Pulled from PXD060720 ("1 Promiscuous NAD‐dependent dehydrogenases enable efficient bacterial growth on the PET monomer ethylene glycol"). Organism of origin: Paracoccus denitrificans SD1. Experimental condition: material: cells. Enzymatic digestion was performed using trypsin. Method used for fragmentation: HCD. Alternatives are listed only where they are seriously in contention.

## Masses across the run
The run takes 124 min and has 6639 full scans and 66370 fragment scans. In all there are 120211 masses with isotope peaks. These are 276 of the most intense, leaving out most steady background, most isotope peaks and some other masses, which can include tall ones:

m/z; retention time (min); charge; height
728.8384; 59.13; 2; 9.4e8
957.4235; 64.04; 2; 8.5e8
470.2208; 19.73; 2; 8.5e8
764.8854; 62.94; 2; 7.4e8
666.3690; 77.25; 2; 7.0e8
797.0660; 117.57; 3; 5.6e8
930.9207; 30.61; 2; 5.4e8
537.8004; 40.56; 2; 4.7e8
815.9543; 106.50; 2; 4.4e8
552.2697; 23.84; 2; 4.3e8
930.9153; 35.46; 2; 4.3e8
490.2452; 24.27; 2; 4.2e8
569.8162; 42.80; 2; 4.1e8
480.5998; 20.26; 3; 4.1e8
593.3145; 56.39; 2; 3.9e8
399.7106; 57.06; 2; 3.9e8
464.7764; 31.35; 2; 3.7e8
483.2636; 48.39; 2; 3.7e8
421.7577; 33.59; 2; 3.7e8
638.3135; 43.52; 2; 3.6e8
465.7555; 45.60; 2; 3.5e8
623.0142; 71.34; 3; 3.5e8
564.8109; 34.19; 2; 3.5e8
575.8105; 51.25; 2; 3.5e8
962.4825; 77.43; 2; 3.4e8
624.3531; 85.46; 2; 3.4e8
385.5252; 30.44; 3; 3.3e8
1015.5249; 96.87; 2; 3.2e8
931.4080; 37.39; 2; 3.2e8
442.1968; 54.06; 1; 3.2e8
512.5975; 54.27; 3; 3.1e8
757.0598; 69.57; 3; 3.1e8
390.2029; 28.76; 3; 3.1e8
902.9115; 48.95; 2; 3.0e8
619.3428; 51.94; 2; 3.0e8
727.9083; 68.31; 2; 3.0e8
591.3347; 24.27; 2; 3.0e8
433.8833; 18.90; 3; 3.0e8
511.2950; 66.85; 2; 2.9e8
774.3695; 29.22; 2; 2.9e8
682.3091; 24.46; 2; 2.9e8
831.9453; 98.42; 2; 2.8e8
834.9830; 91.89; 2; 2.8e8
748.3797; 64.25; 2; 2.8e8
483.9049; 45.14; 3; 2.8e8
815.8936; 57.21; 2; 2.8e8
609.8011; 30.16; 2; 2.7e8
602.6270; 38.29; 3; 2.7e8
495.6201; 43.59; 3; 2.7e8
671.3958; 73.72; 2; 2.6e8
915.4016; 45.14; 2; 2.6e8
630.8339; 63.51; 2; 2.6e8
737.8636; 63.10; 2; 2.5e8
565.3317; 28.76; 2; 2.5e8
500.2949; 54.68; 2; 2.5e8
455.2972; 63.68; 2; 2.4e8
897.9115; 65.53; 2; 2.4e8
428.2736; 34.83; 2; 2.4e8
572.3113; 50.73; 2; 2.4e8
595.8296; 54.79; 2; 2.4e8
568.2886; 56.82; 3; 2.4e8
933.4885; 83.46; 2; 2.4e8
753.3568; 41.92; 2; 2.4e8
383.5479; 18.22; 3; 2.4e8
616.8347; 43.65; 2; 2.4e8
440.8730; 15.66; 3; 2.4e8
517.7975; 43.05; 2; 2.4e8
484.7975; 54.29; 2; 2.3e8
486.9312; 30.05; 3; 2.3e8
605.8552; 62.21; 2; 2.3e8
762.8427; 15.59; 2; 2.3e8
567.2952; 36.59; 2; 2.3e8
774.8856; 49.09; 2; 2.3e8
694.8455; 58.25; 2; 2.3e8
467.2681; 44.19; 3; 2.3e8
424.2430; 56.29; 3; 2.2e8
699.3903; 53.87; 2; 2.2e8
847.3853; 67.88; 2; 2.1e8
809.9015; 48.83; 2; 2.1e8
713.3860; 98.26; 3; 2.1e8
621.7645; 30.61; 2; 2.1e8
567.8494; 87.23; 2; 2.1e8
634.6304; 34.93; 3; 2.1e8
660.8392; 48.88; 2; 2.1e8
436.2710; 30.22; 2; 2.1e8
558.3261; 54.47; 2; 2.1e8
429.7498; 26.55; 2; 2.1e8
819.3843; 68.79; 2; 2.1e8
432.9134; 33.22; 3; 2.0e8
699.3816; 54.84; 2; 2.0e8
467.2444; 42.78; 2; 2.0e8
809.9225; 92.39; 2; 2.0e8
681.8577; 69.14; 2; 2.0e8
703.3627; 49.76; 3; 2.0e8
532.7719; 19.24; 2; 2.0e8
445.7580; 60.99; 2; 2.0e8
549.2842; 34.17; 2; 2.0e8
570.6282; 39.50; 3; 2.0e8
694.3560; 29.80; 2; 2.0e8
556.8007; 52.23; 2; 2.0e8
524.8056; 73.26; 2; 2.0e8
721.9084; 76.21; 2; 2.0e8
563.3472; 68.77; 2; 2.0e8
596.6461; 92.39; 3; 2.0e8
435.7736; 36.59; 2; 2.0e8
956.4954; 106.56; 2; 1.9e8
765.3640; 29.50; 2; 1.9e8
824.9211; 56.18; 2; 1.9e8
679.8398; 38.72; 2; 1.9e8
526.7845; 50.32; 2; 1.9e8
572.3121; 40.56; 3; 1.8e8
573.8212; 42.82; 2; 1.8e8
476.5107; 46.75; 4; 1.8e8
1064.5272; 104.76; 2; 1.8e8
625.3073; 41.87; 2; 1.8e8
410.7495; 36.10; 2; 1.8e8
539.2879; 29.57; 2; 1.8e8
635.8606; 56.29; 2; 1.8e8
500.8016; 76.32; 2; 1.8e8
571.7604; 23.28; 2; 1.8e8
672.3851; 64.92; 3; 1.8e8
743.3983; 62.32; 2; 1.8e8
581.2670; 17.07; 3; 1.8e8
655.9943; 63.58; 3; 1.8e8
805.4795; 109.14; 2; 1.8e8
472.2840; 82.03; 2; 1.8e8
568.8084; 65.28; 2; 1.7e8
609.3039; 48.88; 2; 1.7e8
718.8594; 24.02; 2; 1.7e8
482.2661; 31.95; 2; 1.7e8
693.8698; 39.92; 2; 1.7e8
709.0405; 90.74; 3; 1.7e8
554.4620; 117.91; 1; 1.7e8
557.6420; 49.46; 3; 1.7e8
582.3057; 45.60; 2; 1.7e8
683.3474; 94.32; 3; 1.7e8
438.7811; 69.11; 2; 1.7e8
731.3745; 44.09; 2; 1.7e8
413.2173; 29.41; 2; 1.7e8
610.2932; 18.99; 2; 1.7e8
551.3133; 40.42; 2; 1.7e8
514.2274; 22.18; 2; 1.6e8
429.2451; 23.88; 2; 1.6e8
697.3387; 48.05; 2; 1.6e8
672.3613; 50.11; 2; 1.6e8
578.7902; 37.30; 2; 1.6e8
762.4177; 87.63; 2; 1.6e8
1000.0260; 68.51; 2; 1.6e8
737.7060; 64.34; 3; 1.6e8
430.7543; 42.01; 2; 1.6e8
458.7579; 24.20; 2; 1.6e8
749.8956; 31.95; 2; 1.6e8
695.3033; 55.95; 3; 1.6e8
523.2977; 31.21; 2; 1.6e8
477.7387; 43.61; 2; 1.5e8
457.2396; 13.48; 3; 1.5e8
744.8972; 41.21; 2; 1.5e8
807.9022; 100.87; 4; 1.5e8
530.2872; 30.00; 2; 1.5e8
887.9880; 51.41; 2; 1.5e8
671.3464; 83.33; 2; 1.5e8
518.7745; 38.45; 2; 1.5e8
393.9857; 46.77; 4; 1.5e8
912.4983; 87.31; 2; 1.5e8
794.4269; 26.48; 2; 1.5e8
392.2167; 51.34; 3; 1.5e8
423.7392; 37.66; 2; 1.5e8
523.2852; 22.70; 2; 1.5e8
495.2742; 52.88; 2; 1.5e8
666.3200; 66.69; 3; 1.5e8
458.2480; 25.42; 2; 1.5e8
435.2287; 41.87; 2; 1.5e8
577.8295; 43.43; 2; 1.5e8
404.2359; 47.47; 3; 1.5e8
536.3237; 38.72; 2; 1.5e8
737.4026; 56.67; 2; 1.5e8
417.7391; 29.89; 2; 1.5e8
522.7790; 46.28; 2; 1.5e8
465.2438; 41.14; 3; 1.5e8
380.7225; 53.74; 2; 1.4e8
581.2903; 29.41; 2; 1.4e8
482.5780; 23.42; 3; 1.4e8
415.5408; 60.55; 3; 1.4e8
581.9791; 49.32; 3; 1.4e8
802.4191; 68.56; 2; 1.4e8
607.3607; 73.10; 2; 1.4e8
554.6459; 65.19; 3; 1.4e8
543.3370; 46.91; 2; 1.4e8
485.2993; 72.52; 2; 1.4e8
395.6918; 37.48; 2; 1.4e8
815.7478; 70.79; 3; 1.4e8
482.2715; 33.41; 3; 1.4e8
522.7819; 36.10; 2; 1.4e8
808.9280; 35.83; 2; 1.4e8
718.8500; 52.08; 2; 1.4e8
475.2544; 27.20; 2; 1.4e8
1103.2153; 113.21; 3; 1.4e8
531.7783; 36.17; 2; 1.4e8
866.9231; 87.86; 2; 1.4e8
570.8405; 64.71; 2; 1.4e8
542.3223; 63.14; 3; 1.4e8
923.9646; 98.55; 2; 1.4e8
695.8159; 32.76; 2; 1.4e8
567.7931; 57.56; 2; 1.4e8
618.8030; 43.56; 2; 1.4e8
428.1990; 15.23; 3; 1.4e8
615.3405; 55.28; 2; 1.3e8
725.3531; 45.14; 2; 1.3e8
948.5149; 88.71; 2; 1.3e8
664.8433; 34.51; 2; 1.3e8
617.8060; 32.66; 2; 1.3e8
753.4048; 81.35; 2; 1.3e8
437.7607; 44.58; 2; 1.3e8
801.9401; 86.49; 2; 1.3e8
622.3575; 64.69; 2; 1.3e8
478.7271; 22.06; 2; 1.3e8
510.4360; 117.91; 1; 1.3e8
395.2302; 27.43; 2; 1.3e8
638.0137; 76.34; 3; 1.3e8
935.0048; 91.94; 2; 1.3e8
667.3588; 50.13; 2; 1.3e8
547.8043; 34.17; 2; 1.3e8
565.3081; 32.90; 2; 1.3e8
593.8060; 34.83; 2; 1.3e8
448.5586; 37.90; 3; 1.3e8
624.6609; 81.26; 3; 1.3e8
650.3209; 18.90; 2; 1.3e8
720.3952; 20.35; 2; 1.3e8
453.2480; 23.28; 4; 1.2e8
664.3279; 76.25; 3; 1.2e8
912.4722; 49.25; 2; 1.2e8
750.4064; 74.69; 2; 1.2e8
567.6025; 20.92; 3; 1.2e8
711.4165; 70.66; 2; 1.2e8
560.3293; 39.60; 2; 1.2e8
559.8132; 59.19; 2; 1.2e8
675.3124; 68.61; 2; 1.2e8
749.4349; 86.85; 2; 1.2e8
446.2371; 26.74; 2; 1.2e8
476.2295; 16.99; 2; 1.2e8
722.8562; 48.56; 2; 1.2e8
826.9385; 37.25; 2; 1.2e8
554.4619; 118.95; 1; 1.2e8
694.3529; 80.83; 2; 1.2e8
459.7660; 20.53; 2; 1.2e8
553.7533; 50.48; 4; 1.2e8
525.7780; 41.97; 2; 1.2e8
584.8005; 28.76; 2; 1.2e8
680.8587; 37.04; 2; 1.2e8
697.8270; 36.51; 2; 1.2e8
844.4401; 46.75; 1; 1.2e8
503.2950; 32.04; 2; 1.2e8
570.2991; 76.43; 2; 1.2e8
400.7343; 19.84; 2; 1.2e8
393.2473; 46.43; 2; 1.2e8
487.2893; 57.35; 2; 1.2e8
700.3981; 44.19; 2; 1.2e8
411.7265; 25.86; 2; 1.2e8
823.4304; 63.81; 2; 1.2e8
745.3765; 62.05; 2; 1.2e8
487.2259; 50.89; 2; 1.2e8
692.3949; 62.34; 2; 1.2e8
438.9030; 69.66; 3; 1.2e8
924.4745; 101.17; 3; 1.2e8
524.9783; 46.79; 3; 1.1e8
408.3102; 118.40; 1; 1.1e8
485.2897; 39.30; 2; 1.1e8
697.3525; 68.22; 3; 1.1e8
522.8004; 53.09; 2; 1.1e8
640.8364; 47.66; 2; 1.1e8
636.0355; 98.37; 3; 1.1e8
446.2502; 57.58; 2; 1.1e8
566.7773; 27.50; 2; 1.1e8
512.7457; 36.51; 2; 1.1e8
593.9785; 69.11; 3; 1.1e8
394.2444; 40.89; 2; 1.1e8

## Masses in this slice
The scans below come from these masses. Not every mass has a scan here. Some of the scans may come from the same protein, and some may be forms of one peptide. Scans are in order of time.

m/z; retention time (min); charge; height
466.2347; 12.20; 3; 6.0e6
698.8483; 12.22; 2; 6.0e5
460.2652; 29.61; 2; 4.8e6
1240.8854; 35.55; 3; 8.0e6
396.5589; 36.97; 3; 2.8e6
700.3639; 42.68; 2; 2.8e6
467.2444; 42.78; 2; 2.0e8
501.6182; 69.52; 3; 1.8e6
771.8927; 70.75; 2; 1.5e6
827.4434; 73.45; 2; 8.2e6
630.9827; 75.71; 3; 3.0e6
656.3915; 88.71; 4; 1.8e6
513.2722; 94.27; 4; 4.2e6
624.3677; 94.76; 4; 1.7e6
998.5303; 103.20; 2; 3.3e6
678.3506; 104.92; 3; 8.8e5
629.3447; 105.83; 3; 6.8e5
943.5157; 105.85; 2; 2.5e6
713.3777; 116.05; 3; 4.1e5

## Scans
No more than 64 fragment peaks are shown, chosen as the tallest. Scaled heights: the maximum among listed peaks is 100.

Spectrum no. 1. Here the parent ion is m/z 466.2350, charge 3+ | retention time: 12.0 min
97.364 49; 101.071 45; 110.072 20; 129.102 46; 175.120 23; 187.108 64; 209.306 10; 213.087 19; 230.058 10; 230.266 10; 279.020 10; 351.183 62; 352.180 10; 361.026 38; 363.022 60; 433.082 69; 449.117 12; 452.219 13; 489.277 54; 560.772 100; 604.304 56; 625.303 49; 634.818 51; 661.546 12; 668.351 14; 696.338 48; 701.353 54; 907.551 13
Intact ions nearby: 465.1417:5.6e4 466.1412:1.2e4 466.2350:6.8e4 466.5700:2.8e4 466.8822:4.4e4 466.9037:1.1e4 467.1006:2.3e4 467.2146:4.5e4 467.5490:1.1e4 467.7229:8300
Labelled peaks: 175.12 = y1+, 489.28 = y4+, 604.30 = y5+, 701.35 = y6+, 351.18 = y6++, 634.82 = y11++, 625.30 = b6+, 696.34 = b7+, 101.07 = a2+, 668.35 = a7+, 187.11 = int. SV, 213.09 = int. PD
Best candidate: GANRPEAPDQSVR (0.99)

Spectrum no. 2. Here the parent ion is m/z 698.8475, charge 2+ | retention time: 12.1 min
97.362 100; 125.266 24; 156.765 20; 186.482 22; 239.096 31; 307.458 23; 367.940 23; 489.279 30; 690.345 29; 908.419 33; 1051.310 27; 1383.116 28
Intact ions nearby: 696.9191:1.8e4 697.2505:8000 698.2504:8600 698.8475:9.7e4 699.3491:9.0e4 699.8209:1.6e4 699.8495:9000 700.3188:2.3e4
Labelled peaks: 489.28 = y4+, 908.42 = b9+, 690.35 = precursor-NH3++
Best candidate: GANRPEAPDQSVR (0.60)

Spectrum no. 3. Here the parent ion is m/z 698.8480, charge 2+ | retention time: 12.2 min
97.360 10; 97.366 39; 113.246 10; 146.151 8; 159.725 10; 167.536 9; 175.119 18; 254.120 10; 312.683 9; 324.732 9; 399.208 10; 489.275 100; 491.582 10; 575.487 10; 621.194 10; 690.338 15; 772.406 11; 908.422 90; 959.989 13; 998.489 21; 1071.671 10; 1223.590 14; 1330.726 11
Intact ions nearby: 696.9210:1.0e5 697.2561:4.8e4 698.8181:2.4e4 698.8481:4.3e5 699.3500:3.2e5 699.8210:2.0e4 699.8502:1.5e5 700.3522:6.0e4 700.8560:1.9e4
Labelled peaks: 175.12 = y1+, 489.28 = y4+, 998.49 = y9+, 399.21 = b4+, 908.42 = b9+, 690.34 = precursor-NH3++
Best candidate: GANRPEAPDQSVR (0.90)

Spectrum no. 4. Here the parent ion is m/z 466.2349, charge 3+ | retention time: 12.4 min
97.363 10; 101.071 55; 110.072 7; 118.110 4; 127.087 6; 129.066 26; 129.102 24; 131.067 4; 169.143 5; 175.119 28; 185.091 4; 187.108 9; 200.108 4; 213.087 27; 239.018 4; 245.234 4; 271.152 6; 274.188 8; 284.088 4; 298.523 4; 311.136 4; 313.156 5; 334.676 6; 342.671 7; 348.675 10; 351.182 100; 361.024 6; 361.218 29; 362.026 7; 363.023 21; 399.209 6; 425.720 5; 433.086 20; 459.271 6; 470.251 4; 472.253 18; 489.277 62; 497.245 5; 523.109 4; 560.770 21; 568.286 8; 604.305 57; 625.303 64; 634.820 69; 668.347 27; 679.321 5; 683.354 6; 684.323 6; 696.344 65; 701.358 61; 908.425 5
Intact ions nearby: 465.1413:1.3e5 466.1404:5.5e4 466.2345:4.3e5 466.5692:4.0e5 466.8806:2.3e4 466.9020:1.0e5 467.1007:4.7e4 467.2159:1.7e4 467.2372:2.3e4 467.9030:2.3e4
The same precursor as scan 1 and at about the same time. The peaks in common include scan 1's b6+, b7+, y1+, y4+, y5+, y6+, y6++ and y11++.
Labelled peaks: 175.12 = y1+, 274.19 = y2+, 361.22 = y3+, 489.28 = y4+, 604.31 = y5+, 701.36 = y6+, 351.18 = y6++, 634.82 = y11++, 129.07 = b2+, 399.21 = b4+, 200.11 = b4++, 625.30 = b6+, 313.16 = b6++, 696.34 = b7+, 348.68 = b7++, 908.43 = b9+, 472.25 = y4-NH3+, 683.35 = y6-H2O+, 684.32 = y6-NH3+, 342.67 = y6-NH3++, 679.32 = b7-NH3+, 101.07 = a2+, 668.35 = a7+, 185.09 = int. PD-CO, 187.11 = int. SV, 213.09 = int. PD, 271.15 = int. NR, 497.25 = int. NRPE
Best candidate: GANRPEAPDQSVR (0.99)

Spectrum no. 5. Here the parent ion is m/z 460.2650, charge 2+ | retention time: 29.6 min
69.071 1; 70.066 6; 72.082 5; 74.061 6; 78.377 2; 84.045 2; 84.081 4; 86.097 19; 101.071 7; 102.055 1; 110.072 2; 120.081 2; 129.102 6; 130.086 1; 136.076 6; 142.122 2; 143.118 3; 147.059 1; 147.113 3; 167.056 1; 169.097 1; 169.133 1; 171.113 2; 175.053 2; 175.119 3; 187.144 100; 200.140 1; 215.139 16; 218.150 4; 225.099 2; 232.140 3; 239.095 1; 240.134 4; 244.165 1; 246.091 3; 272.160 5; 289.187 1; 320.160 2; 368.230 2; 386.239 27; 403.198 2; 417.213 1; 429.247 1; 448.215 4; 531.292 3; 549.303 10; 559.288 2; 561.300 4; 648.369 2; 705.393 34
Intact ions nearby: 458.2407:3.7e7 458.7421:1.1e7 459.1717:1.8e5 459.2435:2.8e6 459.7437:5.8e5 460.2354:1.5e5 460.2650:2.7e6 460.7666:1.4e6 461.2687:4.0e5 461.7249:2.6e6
Labelled peaks: 147.11 = y1+, 218.15 = y2+, 289.19 = y3+, 386.24 = y4+, 549.30 = y5+, 648.37 = y6+, 705.39 = y7+, 215.14 = b2+, 272.16 = b3+, 129.10 = y1-H2O+, 130.09 = y1-NH3+, 200.14 = y2-H2O+, 368.23 = y4-H2O+, 74.06 = a1+, 187.14 = a2+, 244.17 = a3+, 143.12 = int. LG-CO, 169.10 = int. PA, 171.11 = int. LG, 240.13 = int. PAA, 320.16 = int. GVY, 403.20 = int. YPAA, 417.21 = int. GVYP, 70.07 = Imm-P, 72.08 = Imm-V, 84.08 = Imm-K-NH3, 86.10 = Imm-L/I, 136.08 = Imm-Y
Best candidate: TLGVYPAAK (0.99)

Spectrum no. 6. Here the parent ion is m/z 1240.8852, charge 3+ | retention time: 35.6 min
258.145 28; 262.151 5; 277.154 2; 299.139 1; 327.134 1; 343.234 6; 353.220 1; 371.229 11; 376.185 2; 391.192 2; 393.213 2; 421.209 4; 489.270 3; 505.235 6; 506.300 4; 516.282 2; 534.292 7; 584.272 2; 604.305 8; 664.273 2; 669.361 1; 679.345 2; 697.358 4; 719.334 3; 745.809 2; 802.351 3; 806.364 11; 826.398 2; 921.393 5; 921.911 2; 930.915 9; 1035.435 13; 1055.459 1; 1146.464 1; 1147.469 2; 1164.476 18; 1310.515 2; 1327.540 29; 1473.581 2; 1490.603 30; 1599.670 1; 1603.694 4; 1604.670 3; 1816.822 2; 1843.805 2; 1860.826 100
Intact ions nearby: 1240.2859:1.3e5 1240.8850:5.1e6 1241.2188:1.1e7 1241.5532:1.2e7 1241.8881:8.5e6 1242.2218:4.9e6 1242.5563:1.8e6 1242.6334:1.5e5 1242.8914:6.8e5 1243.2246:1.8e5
Labelled peaks: nothing assigned
Best candidate: not identified

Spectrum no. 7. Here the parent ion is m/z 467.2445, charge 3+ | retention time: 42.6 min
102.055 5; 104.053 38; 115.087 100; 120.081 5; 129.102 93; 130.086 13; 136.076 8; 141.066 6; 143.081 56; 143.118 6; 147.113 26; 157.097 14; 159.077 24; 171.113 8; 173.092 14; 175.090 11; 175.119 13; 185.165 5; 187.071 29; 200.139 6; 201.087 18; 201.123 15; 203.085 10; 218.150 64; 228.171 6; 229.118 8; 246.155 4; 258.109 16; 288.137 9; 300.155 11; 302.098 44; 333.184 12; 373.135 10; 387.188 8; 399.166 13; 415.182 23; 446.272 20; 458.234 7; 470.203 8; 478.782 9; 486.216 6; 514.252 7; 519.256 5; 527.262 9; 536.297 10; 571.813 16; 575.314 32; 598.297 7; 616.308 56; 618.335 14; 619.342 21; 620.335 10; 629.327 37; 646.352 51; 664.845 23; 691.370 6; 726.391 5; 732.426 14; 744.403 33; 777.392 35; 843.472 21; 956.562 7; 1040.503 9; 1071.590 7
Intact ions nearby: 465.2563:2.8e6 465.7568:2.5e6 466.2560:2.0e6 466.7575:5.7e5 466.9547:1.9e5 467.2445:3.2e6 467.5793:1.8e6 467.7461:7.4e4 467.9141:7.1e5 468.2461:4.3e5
Labelled peaks: 147.11 = y1+, 218.15 = y2+, 519.26 = y4+, 616.31 = y5+, 744.40 = y6+, 843.47 = y7+, 956.56 = y8+, 478.78 = y8++, 1071.59 = y9+, 536.30 = y9++, 571.81 = y10++, 629.33 = y11++, 664.85 = y12++, 143.08 = b2+, 258.11 = b3+, 129.10 = y1-H2O+, 130.09 = y1-NH3+, 200.14 = y2-H2O+, 201.12 = y2-NH3+, 598.30 = y5-H2O+, 726.39 = y6-H2O+, 115.09 = a2+, 159.08 = int. AD-CO, 187.07 = int. AD, 228.17 = int. VK, 229.12 = int. DL, 300.16 = int. ADL, 302.10 = int. DAD, 373.14 = int. ADAD, 399.17 = int. PWD, 415.18 = int. DADL, 470.20 = int. PWDA, 527.26 = int. KPWD
Best candidate: AADADLVKPWDAK (0.99)
Probably mixed in: GVMAELTGR [z=2] - 157.10 = b2+, 175.12 = y1+, 288.14 = b3+, 446.27 = y4+, 575.31 = y5+, 646.35 = y6+, 777.39 = y7+

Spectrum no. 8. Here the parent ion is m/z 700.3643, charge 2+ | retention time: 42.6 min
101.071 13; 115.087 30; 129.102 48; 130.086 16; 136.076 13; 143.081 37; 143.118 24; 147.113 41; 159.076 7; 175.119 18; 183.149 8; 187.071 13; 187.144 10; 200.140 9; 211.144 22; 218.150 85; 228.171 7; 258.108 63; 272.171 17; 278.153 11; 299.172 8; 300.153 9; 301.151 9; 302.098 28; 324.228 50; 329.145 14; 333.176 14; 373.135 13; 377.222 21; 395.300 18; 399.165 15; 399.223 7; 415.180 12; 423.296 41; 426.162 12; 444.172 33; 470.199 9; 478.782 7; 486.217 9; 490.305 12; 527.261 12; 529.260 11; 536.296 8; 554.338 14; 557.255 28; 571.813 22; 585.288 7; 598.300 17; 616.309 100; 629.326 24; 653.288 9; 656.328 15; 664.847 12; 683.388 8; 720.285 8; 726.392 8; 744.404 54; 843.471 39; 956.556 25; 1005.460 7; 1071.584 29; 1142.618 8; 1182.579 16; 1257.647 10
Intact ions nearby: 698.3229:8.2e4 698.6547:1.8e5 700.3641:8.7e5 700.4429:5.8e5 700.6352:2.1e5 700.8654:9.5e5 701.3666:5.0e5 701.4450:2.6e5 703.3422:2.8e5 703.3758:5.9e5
Same neutral mass as scan 7, at another charge and at about the same time. Shared peaks include that scan's y7+, y8+, y8++, y9+, y9++, y10++, y11++ and y12++.
Labelled peaks: 147.11 = y1+, 218.15 = y2+, 333.18 = y3+, 616.31 = y5+, 744.40 = y6+, 843.47 = y7+, 956.56 = y8+, 478.78 = y8++, 1071.58 = y9+, 536.30 = y9++, 1142.62 = y10+, 571.81 = y10++, 1257.65 = y11+, 629.33 = y11++, 664.85 = y12++, 143.08 = b2+, 258.11 = b3+, 329.15 = b4+, 444.17 = b5+, 557.26 = b6+, 656.33 = b7+, 1182.58 = b11+, 129.10 = y1-H2O+, 130.09 = y1-NH3+, 200.14 = y2-H2O+, 598.30 = y5-H2O+, 726.39 = y6-H2O+, 426.16 = b5-H2O+, 115.09 = a2+, 301.15 = a4+, 529.26 = a6+, 159.08 = int. AD-CO, 187.07 = int. AD, 228.17 = int. VK, 300.15 = int. ADL, 302.10 = int. DAD, 373.14 = int. ADAD, 399.17 = int. PWD, 399.22 = int. ADLV, 415.18 = int. DADL, 527.26 = int. KPWD
Best candidate: AADADLVKPWDAK (0.99)

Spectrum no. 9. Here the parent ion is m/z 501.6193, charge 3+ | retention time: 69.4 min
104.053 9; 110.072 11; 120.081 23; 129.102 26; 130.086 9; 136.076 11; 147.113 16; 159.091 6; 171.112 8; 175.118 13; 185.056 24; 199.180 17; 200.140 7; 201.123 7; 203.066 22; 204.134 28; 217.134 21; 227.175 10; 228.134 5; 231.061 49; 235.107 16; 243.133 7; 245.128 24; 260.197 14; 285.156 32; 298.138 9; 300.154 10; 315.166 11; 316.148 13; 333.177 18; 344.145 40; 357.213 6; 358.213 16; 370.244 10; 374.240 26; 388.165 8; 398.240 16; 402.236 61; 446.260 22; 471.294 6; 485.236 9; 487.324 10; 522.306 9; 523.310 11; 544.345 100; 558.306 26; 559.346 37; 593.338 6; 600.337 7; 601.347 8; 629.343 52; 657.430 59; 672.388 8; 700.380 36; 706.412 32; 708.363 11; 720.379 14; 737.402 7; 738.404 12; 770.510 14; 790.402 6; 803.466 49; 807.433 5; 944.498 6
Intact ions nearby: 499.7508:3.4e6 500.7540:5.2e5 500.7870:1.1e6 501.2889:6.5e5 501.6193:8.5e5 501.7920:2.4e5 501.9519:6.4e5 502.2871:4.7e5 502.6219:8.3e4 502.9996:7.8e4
Labelled peaks: 147.11 = y1+, 204.13 = y2+, 333.18 = y3+, 446.26 = y4+, 559.35 = y5+, 706.41 = y6+, 803.47 = y7+, 402.24 = y7++, 370.24 = b4+, 558.31 = b6+, 629.34 = b7+, 700.38 = b8+, 944.50 = b10+, 129.10 = y1-H2O+, 130.09 = y1-NH3+, 315.17 = y3-H2O+, 316.15 = y3-NH3+, 601.35 = a7+, 672.39 = a8+, 300.15 = int. LEG, 358.21 = int. PFL, 471.29 = int. PFLL, 600.34 = int. PFLLE, 104.05 = Imm-M, 120.08 = Imm-F
Best candidate: KLGAMGAAPFLLEGK (0.99)
Probably mixed in: DDLLGINLK [z=2] - 231.06 = b2+, 260.20 = y2+, 344.15 = b3+, 374.24 = y3+, 487.32 = y4+, 544.35 = y5+, 657.43 = y6+, 770.51 = y7+

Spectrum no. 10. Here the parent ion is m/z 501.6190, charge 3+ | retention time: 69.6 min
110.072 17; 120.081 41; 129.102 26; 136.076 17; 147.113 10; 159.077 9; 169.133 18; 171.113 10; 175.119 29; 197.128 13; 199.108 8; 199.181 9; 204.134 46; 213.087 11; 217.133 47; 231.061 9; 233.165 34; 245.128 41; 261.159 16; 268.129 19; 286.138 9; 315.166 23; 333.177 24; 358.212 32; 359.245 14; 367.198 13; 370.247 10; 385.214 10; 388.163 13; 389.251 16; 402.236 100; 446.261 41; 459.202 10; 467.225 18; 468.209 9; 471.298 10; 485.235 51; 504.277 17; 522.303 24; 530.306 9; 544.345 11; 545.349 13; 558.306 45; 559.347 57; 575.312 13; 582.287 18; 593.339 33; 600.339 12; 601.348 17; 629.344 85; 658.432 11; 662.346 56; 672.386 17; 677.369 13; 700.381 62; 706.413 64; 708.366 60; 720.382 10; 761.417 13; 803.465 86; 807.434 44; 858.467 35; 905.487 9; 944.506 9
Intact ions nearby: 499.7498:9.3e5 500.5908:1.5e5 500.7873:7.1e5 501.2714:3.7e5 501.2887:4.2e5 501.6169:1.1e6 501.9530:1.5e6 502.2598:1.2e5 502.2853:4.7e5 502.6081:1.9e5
Same precursor as scan 9 and at about the same time. Recurring here: scan 9's y1+, y2+, y3+, y4+, y5+, y6+, y7+ and y7++.
Labelled peaks: 147.11 = y1+, 204.13 = y2+, 333.18 = y3+, 446.26 = y4+, 559.35 = y5+, 706.41 = y6+, 803.47 = y7+, 402.24 = y7++, 370.25 = b4+, 558.31 = b6+, 629.34 = b7+, 700.38 = b8+, 944.51 = b10+, 129.10 = y1-H2O+, 315.17 = y3-H2O+, 601.35 = a7+, 672.39 = a8+, 171.11 = int. LG, 217.13 = int. PF-CO, 233.17 = int. FL-CO, 245.13 = int. PF, 261.16 = int. FL, 358.21 = int. PFL, 471.30 = int. PFLL, 600.34 = int. PFLLE, 120.08 = Imm-F
Best candidate: KLGAMGAAPFLLEGK (0.99)

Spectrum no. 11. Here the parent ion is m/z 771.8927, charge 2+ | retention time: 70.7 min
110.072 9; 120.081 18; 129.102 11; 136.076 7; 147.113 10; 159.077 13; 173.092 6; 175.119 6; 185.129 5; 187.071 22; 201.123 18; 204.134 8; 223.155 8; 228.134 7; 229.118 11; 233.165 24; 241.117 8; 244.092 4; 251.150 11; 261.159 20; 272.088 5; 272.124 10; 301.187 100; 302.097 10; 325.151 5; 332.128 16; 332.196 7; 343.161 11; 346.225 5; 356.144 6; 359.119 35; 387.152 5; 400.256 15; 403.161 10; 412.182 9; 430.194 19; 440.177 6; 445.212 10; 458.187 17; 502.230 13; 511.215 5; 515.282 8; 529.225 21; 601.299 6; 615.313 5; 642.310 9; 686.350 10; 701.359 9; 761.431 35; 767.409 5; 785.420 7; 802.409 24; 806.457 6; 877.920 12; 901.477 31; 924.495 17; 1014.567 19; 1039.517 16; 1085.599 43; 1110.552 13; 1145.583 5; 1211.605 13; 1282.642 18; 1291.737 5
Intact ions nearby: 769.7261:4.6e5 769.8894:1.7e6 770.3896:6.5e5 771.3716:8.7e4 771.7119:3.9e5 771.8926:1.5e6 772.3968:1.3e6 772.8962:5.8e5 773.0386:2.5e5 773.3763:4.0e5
Labelled peaks: 147.11 = y1+, 204.13 = y2+, 301.19 = y3+, 400.26 = y4+, 515.28 = y5+, 701.36 = y6+, 802.41 = y7+, 901.48 = y8+, 1014.57 = y9+, 1085.60 = y10+, 187.07 = b2+, 302.10 = b3+, 359.12 = b4+, 458.19 = b5+, 529.23 = b6+, 642.31 = b7+, 129.10 = y1-H2O+, 440.18 = b5-H2O+, 511.22 = b6-H2O+, 159.08 = a2+, 430.19 = a5+, 185.13 = int. AI, 201.12 = int. VT, 228.13 = int. GVA, 244.09 = int. ADG, 272.12 = int. DGV, 343.16 = int. ADGV, 403.16 = int. TWD, 502.23 = int. VTWD
Best candidate: DADGVAIVTWDVPGK (0.99)

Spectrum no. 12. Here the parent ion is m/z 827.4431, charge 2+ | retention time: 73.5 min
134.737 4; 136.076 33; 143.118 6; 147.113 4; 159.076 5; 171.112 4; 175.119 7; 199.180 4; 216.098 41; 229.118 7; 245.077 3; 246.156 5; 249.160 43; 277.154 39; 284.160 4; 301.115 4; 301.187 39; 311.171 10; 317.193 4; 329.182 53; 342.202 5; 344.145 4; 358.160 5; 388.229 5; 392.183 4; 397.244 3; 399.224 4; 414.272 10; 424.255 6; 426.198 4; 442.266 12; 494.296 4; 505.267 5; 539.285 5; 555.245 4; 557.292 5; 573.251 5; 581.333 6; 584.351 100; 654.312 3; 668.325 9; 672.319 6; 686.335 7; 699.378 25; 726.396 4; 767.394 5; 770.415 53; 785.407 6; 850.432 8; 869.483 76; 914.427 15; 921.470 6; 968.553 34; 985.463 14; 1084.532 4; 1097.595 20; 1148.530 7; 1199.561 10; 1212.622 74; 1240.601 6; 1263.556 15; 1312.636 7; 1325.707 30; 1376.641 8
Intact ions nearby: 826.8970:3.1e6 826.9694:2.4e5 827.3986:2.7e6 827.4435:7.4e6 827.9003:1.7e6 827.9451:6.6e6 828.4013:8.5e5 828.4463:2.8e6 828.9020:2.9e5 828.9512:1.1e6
Labelled peaks: 175.12 = y1+, 246.16 = y2+, 317.19 = y3+, 388.23 = y4+, 584.35 = y6+, 699.38 = y7+, 770.42 = y8+, 869.48 = y9+, 968.55 = y10+, 1097.60 = y11+, 1212.62 = y12+, 1325.71 = y13+, 159.08 = b2+, 216.10 = b3+, 329.18 = b4+, 442.27 = b5+, 557.29 = b6+, 686.34 = b7+, 785.41 = b8+, 311.17 = b4-H2O+, 424.26 = b5-H2O+, 539.29 = b6-H2O+, 668.33 = b7-H2O+, 767.39 = b8-H2O+, 301.19 = a4+, 414.27 = a5+, 143.12 = int. GL-CO, 171.11 = int. GL, 229.12 = int. ID, 245.08 = int. DE, 342.20 = int. LID, 344.15 = int. DEV, 358.16 = int. IDE, 399.22 = int. GLID
Best candidate: SAGLIDEVVADPVAAAR (0.70) / SAGIIDEVVADPVAAAR (0.30)
Probably mixed in: YLIDYAGM(ox)ESSFLK [z=2] - 147.11 = y1+, 277.15 = b2+, 494.30 = y4+, 505.27 = b4+, 581.33 = y5+, 914.43 = y8+, 985.46 = y9+, 1148.53 = y10+, 1263.56 = y11+, 1376.64 = y12+

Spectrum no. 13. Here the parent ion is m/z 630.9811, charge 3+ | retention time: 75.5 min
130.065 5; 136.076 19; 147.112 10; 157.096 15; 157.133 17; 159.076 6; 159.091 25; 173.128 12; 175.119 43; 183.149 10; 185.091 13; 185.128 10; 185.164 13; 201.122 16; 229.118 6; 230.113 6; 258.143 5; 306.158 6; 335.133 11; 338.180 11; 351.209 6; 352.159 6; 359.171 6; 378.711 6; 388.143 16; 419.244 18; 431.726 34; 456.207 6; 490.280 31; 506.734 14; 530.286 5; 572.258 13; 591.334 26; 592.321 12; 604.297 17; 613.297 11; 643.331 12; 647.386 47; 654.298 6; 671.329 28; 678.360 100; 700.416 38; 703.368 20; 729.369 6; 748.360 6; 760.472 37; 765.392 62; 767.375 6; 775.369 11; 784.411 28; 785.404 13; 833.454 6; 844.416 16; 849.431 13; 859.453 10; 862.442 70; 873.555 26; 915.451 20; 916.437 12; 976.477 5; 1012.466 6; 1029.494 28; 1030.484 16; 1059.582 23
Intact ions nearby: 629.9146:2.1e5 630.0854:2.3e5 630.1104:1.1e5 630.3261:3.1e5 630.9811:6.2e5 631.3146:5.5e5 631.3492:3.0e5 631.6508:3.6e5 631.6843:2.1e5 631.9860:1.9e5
Labelled peaks: 175.12 = y1+, 419.24 = y3+, 490.28 = y4+, 591.33 = y5+, 678.36 = y6+, 765.39 = y7+, 862.44 = y8+, 431.73 = y8++, 976.48 = y9+, 572.26 = b4+, 671.33 = b5+, 784.41 = b6+, 915.45 = b7+, 1029.49 = b8+, 748.36 = y7-NH3+, 844.42 = y15-NH3++, 1012.47 = b8-NH3+, 506.73 = b8-NH3++, 306.16 = a2+, 643.33 = a5+, 157.10 = int. PS-CO, 185.09 = int. PS, 338.18 = int. THV, 159.09 = Imm-W
Best candidate: WFTHVLMNPSSTAMIR (0.99)

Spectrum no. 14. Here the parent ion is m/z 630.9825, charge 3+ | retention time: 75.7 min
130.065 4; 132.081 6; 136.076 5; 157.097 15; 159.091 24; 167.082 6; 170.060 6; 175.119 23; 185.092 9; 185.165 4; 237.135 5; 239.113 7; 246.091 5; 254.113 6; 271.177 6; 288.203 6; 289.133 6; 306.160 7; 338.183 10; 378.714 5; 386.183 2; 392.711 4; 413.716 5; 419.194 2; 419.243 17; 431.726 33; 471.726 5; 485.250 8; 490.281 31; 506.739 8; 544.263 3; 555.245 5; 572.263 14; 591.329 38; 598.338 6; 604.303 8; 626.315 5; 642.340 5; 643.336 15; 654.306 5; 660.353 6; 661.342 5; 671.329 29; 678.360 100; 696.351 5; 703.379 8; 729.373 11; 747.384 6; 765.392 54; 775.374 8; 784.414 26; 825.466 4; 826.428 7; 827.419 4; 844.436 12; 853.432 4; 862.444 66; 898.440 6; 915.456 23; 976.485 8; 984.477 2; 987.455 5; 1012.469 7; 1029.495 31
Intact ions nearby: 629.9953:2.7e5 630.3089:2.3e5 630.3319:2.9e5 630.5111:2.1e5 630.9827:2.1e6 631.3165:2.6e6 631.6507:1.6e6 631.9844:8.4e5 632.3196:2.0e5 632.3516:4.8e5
The same precursor as scan 13 and at about the same time. The peaks in common include that scan's y3+, y4+, y5+, y6+, y7+, y8+, y8++ and y9+.
Labelled peaks: 175.12 = y1+, 288.20 = y2+, 419.24 = y3+, 490.28 = y4+, 591.33 = y5+, 678.36 = y6+, 765.39 = y7+, 862.44 = y8+, 431.73 = y8++, 976.49 = y9+, 572.26 = b4+, 671.33 = b5+, 784.41 = b6+, 392.71 = b6++, 915.46 = b7+, 1029.50 = b8+, 271.18 = y2-NH3+, 747.38 = y7-H2O+, 844.44 = y8-H2O+, 1012.47 = b8-NH3+, 506.74 = b8-NH3++, 306.16 = a2+, 544.26 = a4+, 643.34 = a5+, 157.10 = int. PS-CO, 167.08 = int. PS-H2O, 185.09 = int. PS, 237.14 = int. HV, 239.11 = int. TH, 246.09 = int. MN, 338.18 = int. THV, 386.18 = int. FTH, 485.25 = int. FTHV, 159.09 = Imm-W
Best candidate: WFTHVLMNPSSTAMIR (0.99)

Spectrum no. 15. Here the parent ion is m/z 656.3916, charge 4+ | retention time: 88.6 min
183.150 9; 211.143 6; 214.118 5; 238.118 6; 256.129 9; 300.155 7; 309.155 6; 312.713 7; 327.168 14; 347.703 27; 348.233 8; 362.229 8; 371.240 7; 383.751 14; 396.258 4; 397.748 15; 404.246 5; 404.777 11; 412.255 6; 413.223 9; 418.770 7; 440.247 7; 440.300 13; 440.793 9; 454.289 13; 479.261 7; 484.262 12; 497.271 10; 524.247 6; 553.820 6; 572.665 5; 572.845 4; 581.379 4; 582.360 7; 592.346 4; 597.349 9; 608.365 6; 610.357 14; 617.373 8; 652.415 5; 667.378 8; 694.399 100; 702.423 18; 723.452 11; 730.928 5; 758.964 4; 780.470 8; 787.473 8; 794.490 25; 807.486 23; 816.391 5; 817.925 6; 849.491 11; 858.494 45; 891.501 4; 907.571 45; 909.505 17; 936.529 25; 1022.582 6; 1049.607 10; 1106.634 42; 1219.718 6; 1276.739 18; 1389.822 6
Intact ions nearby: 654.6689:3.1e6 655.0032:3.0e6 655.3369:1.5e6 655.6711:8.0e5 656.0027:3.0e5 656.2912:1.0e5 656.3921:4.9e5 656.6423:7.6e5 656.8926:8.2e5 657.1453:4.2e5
Labelled peaks: 413.22 = y3+, 484.26 = y4+, 597.35 = y5+, 694.40 = y6+, 347.70 = y6++, 807.49 = y7+, 404.25 = y7++, 936.53 = y8+, 1049.61 = y9+, 1106.63 = y10+, 553.82 = y10++, 1219.72 = y11+, 610.36 = y11++, 1276.74 = y12+, 1389.82 = y13+, 730.93 = y14++, 858.49 = y17++, 572.67 = y17+++, 371.24 = b4+, 581.38 = b6+, 652.42 = b7+, 723.45 = b8+, 362.23 = b8++, 794.49 = b9+, 397.75 = b9++, 907.57 = b10+, 454.29 = b10++, 617.37 = b14++, 702.42 = b16++, 758.96 = b17++, 787.47 = b18++, 849.49 = y17-H2O++, 572.85 = b13-H2O++, 608.37 = b14-H2O++, 183.15 = int. PI-CO, 211.14 = int. PI, 214.12 = int. AAA, 238.12 = int. PGT-H2O, 256.13 = int. PGT, 300.16 = int. GLE, 327.17 = int. PGTA, 396.26 = int. GKPI, 440.25 = int. PGTAL, 497.27 = int. PGTALG
Best candidate: KGGKPIAAALPGTALGIGLELPLATHR (0.70) / KGGKPIAAALPGTALGIGLEIPLATHR (0.30)

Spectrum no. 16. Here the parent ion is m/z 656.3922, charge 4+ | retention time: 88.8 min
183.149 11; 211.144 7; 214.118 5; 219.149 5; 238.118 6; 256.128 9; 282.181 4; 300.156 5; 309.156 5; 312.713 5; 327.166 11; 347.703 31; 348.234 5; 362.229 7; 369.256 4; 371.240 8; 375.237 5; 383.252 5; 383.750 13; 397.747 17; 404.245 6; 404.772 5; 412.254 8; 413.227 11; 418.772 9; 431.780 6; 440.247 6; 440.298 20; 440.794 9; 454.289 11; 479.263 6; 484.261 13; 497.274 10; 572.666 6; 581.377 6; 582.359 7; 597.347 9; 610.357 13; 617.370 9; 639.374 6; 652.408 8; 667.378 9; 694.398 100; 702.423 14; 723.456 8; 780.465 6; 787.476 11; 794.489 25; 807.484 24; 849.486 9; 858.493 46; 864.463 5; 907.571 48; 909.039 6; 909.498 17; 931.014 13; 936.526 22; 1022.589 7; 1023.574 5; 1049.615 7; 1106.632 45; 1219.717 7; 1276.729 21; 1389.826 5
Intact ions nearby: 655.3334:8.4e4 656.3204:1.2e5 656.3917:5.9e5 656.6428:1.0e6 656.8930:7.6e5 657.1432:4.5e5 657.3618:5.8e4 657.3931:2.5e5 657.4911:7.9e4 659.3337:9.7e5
Labelled peaks: 413.23 = y3+, 484.26 = y4+, 597.35 = y5+, 694.40 = y6+, 347.70 = y6++, 807.48 = y7+, 404.25 = y7++, 936.53 = y8+, 1049.62 = y9+, 1106.63 = y10+, 1219.72 = y11+, 610.36 = y11++, 1276.73 = y12+, 1389.83 = y13+, 858.49 = y17++, 572.67 = y17+++, 371.24 = b4+, 581.38 = b6+, 652.41 = b7+, 723.46 = b8+, 362.23 = b8++, 794.49 = b9+, 397.75 = b9++, 907.57 = b10+, 454.29 = b10++, 617.37 = b14++, 702.42 = b16++, 787.48 = b18++, 849.49 = y17-H2O++, 183.15 = int. PI-CO, 211.14 = int. PI, 214.12 = int. AAA, 238.12 = int. PGT-H2O, 256.13 = int. PGT, 282.18 = int. PIA, 300.16 = int. GLE, 327.17 = int. PGTA, 497.27 = int. PGTALG
Best candidate: KGGKPIAAALPGTALGIGLELPLATHR (0.70) / KGGKPIAAALPGTALGIGLEIPLATHR (0.30)

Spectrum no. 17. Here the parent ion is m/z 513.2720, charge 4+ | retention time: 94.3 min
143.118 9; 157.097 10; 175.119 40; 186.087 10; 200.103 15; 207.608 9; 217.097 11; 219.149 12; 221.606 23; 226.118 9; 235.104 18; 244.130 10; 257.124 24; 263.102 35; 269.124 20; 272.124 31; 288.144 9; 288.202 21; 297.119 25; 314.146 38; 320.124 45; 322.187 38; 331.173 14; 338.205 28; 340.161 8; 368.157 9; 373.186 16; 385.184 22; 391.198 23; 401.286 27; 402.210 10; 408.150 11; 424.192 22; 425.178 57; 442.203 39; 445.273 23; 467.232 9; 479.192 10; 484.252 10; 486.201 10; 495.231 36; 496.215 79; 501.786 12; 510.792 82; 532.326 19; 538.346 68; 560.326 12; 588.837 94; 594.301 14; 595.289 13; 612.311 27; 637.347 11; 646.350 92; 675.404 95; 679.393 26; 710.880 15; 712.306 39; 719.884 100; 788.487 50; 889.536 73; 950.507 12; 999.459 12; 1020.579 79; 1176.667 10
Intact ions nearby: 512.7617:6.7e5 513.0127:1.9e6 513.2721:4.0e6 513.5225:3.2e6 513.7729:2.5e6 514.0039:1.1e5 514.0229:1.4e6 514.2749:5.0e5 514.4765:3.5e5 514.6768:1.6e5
Labelled peaks: 175.12 = y1+, 288.20 = y2+, 401.29 = y3+, 538.35 = y4+, 675.40 = y5+, 338.21 = y5++, 788.49 = y6+, 889.54 = y7+, 445.27 = y7++, 1020.58 = y8+, 510.79 = y8++, 560.33 = y9++, 1176.67 = y10+, 588.84 = y10++, 646.35 = y11++, 719.88 = y12++, 186.09 = b2+, 314.15 = b4+, 442.20 = b5+, 612.31 = b7+, 501.79 = y8-H2O++, 637.35 = y11-H2O++, 710.88 = y12-H2O++, 297.12 = b4-NH3+, 424.19 = b5-H2O+, 425.18 = b5-NH3+, 495.23 = b6-H2O+, 496.22 = b6-NH3+, 594.30 = b7-H2O+, 157.10 = int. GV, 200.10 = int. AQ, 257.12 = int. GAQ, 263.10 = int. FD, 272.12 = int. DGV, 320.12 = int. FDG
Best candidate: QGGAQAVFDGVMTLHHLLR (0.99)

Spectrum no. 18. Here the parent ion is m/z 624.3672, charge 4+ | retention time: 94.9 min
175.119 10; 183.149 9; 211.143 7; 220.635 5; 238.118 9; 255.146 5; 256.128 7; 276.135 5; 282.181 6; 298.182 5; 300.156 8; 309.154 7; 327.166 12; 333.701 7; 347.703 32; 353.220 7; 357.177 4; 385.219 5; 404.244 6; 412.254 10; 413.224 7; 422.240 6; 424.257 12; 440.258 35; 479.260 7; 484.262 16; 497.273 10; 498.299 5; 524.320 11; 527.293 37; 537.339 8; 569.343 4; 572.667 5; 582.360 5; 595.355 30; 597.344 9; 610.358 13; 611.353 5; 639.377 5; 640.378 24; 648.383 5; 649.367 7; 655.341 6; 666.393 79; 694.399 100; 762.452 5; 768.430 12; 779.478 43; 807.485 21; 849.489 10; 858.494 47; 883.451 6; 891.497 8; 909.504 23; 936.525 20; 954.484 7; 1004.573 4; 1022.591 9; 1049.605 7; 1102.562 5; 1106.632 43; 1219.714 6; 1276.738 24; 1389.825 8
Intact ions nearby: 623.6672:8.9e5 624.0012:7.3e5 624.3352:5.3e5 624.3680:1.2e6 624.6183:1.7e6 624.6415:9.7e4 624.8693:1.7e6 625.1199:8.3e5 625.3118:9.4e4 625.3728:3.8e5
Labelled peaks: 175.12 = y1+, 413.22 = y3+, 484.26 = y4+, 597.34 = y5+, 694.40 = y6+, 347.70 = y6++, 807.49 = y7+, 404.24 = y7++, 936.53 = y8+, 1049.61 = y9+, 1106.63 = y10+, 1219.71 = y11+, 610.36 = y11++, 1276.74 = y12+, 1389.83 = y13+, 858.49 = y17++, 572.67 = y17+++, 524.32 = b6+, 595.36 = b7+, 298.18 = b7++, 666.39 = b8+, 333.70 = b8++, 779.48 = b9+, 849.49 = y17-H2O++, 648.38 = b8-H2O+, 649.37 = b8-NH3+, 762.45 = b9-NH3+, 183.15 = int. PI-CO, 211.14 = int. PI, 238.12 = int. PGT-H2O, 256.13 = int. PGT, 282.18 = int. PIA, 300.16 = int. GLE, 327.17 = int. PGTA, 353.22 = int. PIAA, 424.26 = int. PIAAA, 497.27 = int. PGTALG, 537.34 = int. PIAAAL
Best candidate: GGKPIAAALPGTALGIGLELPLATHR (0.70) / GGKPIAAALPGTALGIGLEIPLATHR (0.30)

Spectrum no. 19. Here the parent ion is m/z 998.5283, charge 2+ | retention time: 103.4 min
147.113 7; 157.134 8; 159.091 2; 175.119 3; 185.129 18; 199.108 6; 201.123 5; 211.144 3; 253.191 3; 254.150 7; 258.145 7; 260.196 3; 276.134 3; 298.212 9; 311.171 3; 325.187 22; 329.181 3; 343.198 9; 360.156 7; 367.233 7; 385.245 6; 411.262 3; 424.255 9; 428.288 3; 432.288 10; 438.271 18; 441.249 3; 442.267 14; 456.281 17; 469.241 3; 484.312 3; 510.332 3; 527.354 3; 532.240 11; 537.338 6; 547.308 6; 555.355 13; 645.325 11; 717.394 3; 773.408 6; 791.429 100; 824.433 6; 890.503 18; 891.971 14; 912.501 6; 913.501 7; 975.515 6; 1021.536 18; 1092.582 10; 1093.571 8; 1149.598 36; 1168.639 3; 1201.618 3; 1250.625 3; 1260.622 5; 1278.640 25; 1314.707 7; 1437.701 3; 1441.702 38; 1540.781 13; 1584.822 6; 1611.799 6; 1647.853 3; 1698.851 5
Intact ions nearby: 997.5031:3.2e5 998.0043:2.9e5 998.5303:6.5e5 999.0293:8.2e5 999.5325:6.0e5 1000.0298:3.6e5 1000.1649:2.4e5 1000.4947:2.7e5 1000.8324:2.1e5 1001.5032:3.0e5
Labelled peaks: 147.11 = y1+, 260.20 = y2+, 432.29 = y4+, 547.31 = y5+, 791.43 = y7+, 890.50 = y8+, 1021.54 = y9+, 1092.58 = y10+, 1149.60 = y11+, 1278.64 = y12+, 1441.70 = y13+, 1540.78 = y14+, 1611.80 = y15+, 1698.85 = y16+, 185.13 = b2+, 298.21 = b3+, 385.25 = b4+, 456.28 = b5+, 555.36 = b6+, 975.52 = b10+, 1260.62 = y12-H2O+, 367.23 = b4-H2O+, 438.27 = b5-H2O+, 537.34 = b6-H2O+, 157.13 = a2+, 428.29 = a5+, 527.35 = a6+, 201.12 = int. LS, 258.15 = int. SAV, 360.16 = int. PFD, 532.24 = int. PFDTA, 645.33 = int. PFDTAL
Best candidate: ALLSAVYEGAMVPFDTALK (0.99)

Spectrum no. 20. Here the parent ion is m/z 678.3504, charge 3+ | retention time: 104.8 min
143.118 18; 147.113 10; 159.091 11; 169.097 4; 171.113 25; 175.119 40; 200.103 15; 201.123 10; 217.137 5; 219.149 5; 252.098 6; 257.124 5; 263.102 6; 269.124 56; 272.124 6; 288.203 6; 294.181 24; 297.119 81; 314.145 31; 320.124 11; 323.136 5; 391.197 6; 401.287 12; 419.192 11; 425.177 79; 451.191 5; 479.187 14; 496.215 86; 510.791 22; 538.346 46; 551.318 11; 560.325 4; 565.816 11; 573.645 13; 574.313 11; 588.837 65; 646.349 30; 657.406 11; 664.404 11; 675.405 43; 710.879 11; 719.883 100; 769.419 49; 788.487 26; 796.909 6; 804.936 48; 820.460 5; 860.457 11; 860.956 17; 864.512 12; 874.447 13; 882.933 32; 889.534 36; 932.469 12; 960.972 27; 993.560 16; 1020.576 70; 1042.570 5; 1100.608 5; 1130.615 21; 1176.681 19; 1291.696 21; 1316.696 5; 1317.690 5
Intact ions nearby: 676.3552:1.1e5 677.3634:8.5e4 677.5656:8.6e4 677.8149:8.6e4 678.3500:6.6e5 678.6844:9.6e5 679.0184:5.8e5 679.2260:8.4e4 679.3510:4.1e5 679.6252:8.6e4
Relative to scan 17, this peptide measures about 17.03 Da lighter. The peaks in common include that scan's y6+, y7+, y8+, y8++, y9++, y10++, y11++ and y12++. Moved by the same mass: that scan's b4+ to 297.12, b5+ to 425.18.
Labelled peaks: 175.12 = y1+, 288.20 = y2+, 401.29 = y3+, 538.35 = y4+, 675.41 = y5+, 788.49 = y6+, 889.53 = y7+, 1020.58 = y8+, 510.79 = y8++, 560.33 = y9++, 588.84 = y10++, 1291.70 = y11+, 646.35 = y11++, 719.88 = y12++, 769.42 = y13++, 804.94 = y14++, 297.12 = b4+, 425.18 = b5+, 496.22 = b6+, 551.32 = y9-H2O++, 710.88 = y12-H2O++, 860.46 = y15-NH3++, 479.19 = b6-NH3+, 269.12 = a4+, 143.12 = int. AV-CO, 171.11 = int. AV, 200.10 = int. AQ, 257.12 = int. GAQ, 263.10 = int. FD, 272.12 = int. DGV, 314.15 = int. GGAQ, 320.12 = int. FDG, 419.19 = int. VFDG, 860.96 = y15-NH3++ 13C
Best candidate: (pyro)-QGGAQAVFDGVMTLHHLLR (0.99)

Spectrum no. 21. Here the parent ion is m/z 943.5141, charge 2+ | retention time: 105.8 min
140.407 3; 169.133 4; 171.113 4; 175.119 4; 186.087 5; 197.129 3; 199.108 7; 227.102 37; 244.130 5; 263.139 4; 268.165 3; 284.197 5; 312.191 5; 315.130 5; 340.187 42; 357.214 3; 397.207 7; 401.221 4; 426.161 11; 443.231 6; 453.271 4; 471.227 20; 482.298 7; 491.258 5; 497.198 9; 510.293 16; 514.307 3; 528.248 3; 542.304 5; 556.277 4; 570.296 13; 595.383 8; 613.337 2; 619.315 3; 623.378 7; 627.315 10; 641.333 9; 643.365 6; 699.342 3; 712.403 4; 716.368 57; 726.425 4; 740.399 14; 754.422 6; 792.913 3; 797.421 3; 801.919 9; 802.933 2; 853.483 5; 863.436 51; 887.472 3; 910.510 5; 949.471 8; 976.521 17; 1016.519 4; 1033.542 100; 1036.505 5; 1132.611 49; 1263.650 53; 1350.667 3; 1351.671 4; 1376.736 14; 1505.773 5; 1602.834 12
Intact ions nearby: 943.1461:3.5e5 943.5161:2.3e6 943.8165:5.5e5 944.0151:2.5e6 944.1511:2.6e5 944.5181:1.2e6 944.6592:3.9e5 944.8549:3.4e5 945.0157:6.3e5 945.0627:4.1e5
Labelled peaks: 175.12 = y1+, 491.26 = y5+, 619.32 = y7+, 716.37 = y8+, 863.44 = y9+, 976.52 = y10+, 1033.54 = y11+, 1132.61 = y12+, 1263.65 = y13+, 1376.74 = y14+, 1505.77 = y15+, 1602.83 = y16+, 801.92 = y16++, 171.11 = b2+, 284.20 = b3+, 510.29 = b5+, 623.38 = b6+, 754.42 = b7+, 853.48 = b8+, 910.51 = b9+, 699.34 = y8-NH3+, 1016.52 = y11-NH3+, 792.91 = y16-H2O++, 482.30 = a5+, 595.38 = a6+, 726.43 = a7+, 186.09 = int. GAG, 199.11 = int. PE-CO, 227.10 = int. PE, 268.17 = int. GLP, 340.19 = int. LPE, 397.21 = int. GLPE, 401.22 = int. IMVG, 453.27 = int. LPEI, 471.23 = int. PEIM, 570.30 = int. PEIMV, 627.32 = int. PEIMVG
Best candidate: IGLPEIMVGIFPGAGGTTR (0.99)

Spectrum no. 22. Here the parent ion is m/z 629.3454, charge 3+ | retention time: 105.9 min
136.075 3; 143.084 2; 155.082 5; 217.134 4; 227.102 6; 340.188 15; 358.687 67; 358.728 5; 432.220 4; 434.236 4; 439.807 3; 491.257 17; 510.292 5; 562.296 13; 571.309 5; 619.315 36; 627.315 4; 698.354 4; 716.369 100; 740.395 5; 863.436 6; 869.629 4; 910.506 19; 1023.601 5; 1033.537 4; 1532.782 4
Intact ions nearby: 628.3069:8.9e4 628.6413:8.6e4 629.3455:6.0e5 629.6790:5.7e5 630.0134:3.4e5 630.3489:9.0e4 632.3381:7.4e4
The same neutral mass as scan 21, at another charge and at about the same time. Shared peaks include that scan's b5+, b9+, y5+, y7+, y8+, y9+ and y11+.
Labelled peaks: 434.24 = y4+, 491.26 = y5+, 562.30 = y6+, 619.32 = y7+, 716.37 = y8+, 358.69 = y8++, 863.44 = y9+, 432.22 = y9++, 1033.54 = y11+, 510.29 = b5+, 910.51 = b9+, 698.35 = y8-H2O+, 155.08 = int. PG, 227.10 = int. PE, 340.19 = int. LPE, 627.32 = int. PEIMVG
Best candidate: IGLPEIMVGIFPGAGGTTR (0.99)

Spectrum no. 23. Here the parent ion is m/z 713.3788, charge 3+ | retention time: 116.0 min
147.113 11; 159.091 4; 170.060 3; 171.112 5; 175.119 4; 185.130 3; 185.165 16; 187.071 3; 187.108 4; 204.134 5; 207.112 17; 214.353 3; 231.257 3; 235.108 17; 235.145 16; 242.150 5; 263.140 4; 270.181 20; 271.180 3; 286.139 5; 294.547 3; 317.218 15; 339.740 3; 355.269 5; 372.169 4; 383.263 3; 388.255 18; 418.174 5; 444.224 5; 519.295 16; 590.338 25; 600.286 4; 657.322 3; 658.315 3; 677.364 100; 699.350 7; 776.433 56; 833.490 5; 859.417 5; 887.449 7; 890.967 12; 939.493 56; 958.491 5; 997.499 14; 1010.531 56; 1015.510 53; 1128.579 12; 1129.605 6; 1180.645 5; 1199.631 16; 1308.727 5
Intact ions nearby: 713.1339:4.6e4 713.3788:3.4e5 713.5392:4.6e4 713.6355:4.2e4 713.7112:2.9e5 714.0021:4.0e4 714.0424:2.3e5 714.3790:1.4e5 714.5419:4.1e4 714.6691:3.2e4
Labelled peaks: 147.11 = y1+, 317.22 = y3+, 388.26 = y4+, 519.30 = y5+, 590.34 = y6+, 677.36 = y7+, 776.43 = y8+, 939.49 = y9+, 1010.53 = y10+, 1180.65 = y12+, 270.18 = b3+, 383.26 = b4+, 887.45 = b10+, 958.49 = b11+, 1015.51 = b12+, 1128.58 = b13+, 1199.63 = b14+, 997.50 = b12-H2O+, 355.27 = a4+, 171.11 = int. GI, 185.13 = int. IA, 187.11 = int. VS, 207.11 = int. AY-CO, 235.11 = int. AY, 235.15 = int. YV-CO, 242.15 = int. LGA, 263.14 = int. YV
Best candidate: VGILGAGMMGAGIAYVSAMAGIK (0.98)

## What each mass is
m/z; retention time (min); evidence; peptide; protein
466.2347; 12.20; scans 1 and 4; GANRPEAPDQSVR; 3-hydroxyacyl-CoA dehydrogenase (A1B611)
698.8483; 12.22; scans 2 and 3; GANRPEAPDQSVR; 3-hydroxyacyl-CoA dehydrogenase (A1B611)
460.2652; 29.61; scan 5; TLGVYPAAK; 3-hydroxyacyl-CoA dehydrogenase (A1B611)
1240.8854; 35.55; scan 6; unknown; -
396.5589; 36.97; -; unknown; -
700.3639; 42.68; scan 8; AADADLVKPWDAK; 3-hydroxyacyl-CoA dehydrogenase (A1B611)
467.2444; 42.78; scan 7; AADADLVKPWDAK; 3-hydroxyacyl-CoA dehydrogenase (A1B611)
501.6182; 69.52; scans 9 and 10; KLGAMGAAPFLLEGK; 3-hydroxyacyl-CoA dehydrogenase (A1B611)
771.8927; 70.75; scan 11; DADGVAIVTWDVPGK; 3-hydroxyacyl-CoA dehydrogenase (A1B611)
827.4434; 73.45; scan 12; SAGLIDEVVADPVAAAR (I or L uncertain); 3-hydroxyacyl-CoA dehydrogenase (A1B611)
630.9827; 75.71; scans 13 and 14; WFTHVLMNPSSTAMIR; 3-hydroxyacyl-CoA dehydrogenase (A1B611)
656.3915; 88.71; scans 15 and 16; KGGKPIAAALPGTALGIGLELPLATHR (I or L uncertain); 3-hydroxyacyl-CoA dehydrogenase (A1B611)
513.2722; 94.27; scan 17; QGGAQAVFDGVMTLHHLLR; 3-hydroxyacyl-CoA dehydrogenase (A1B611)
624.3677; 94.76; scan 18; GGKPIAAALPGTALGIGLELPLATHR (I or L uncertain); 3-hydroxyacyl-CoA dehydrogenase (A1B611)
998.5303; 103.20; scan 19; ALLSAVYEGAMVPFDTALK; 3-hydroxyacyl-CoA dehydrogenase (A1B611)
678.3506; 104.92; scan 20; (pyro)-QGGAQAVFDGVMTLHHLLR; 3-hydroxyacyl-CoA dehydrogenase (A1B611)
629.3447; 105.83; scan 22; IGLPEIMVGIFPGAGGTTR; 3-hydroxyacyl-CoA dehydrogenase (A1B611)
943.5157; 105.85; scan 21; IGLPEIMVGIFPGAGGTTR; 3-hydroxyacyl-CoA dehydrogenase (A1B611)
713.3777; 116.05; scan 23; VGILGAGMMGAGIAYVSAMAGIK; 3-hydroxyacyl-CoA dehydrogenase (A1B611)

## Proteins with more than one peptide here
- Scans 1, 3, 4, 5, 7, 8, 9, 10, 11, 12, 13, 14, 15, 16, 17, 18, 19, 20, 21, 22 and 23: 13 peptides of 3-hydroxyacyl-CoA dehydrogenase (Pden_2871, A1B611). These scans cover residues 9-23, 75-93, 106-132, 143-161, 165-179, 188-204, 210-222, 251-278, 283-298, 310-322 and 324-346 of its 727 residues. Scan 2 may belong here too.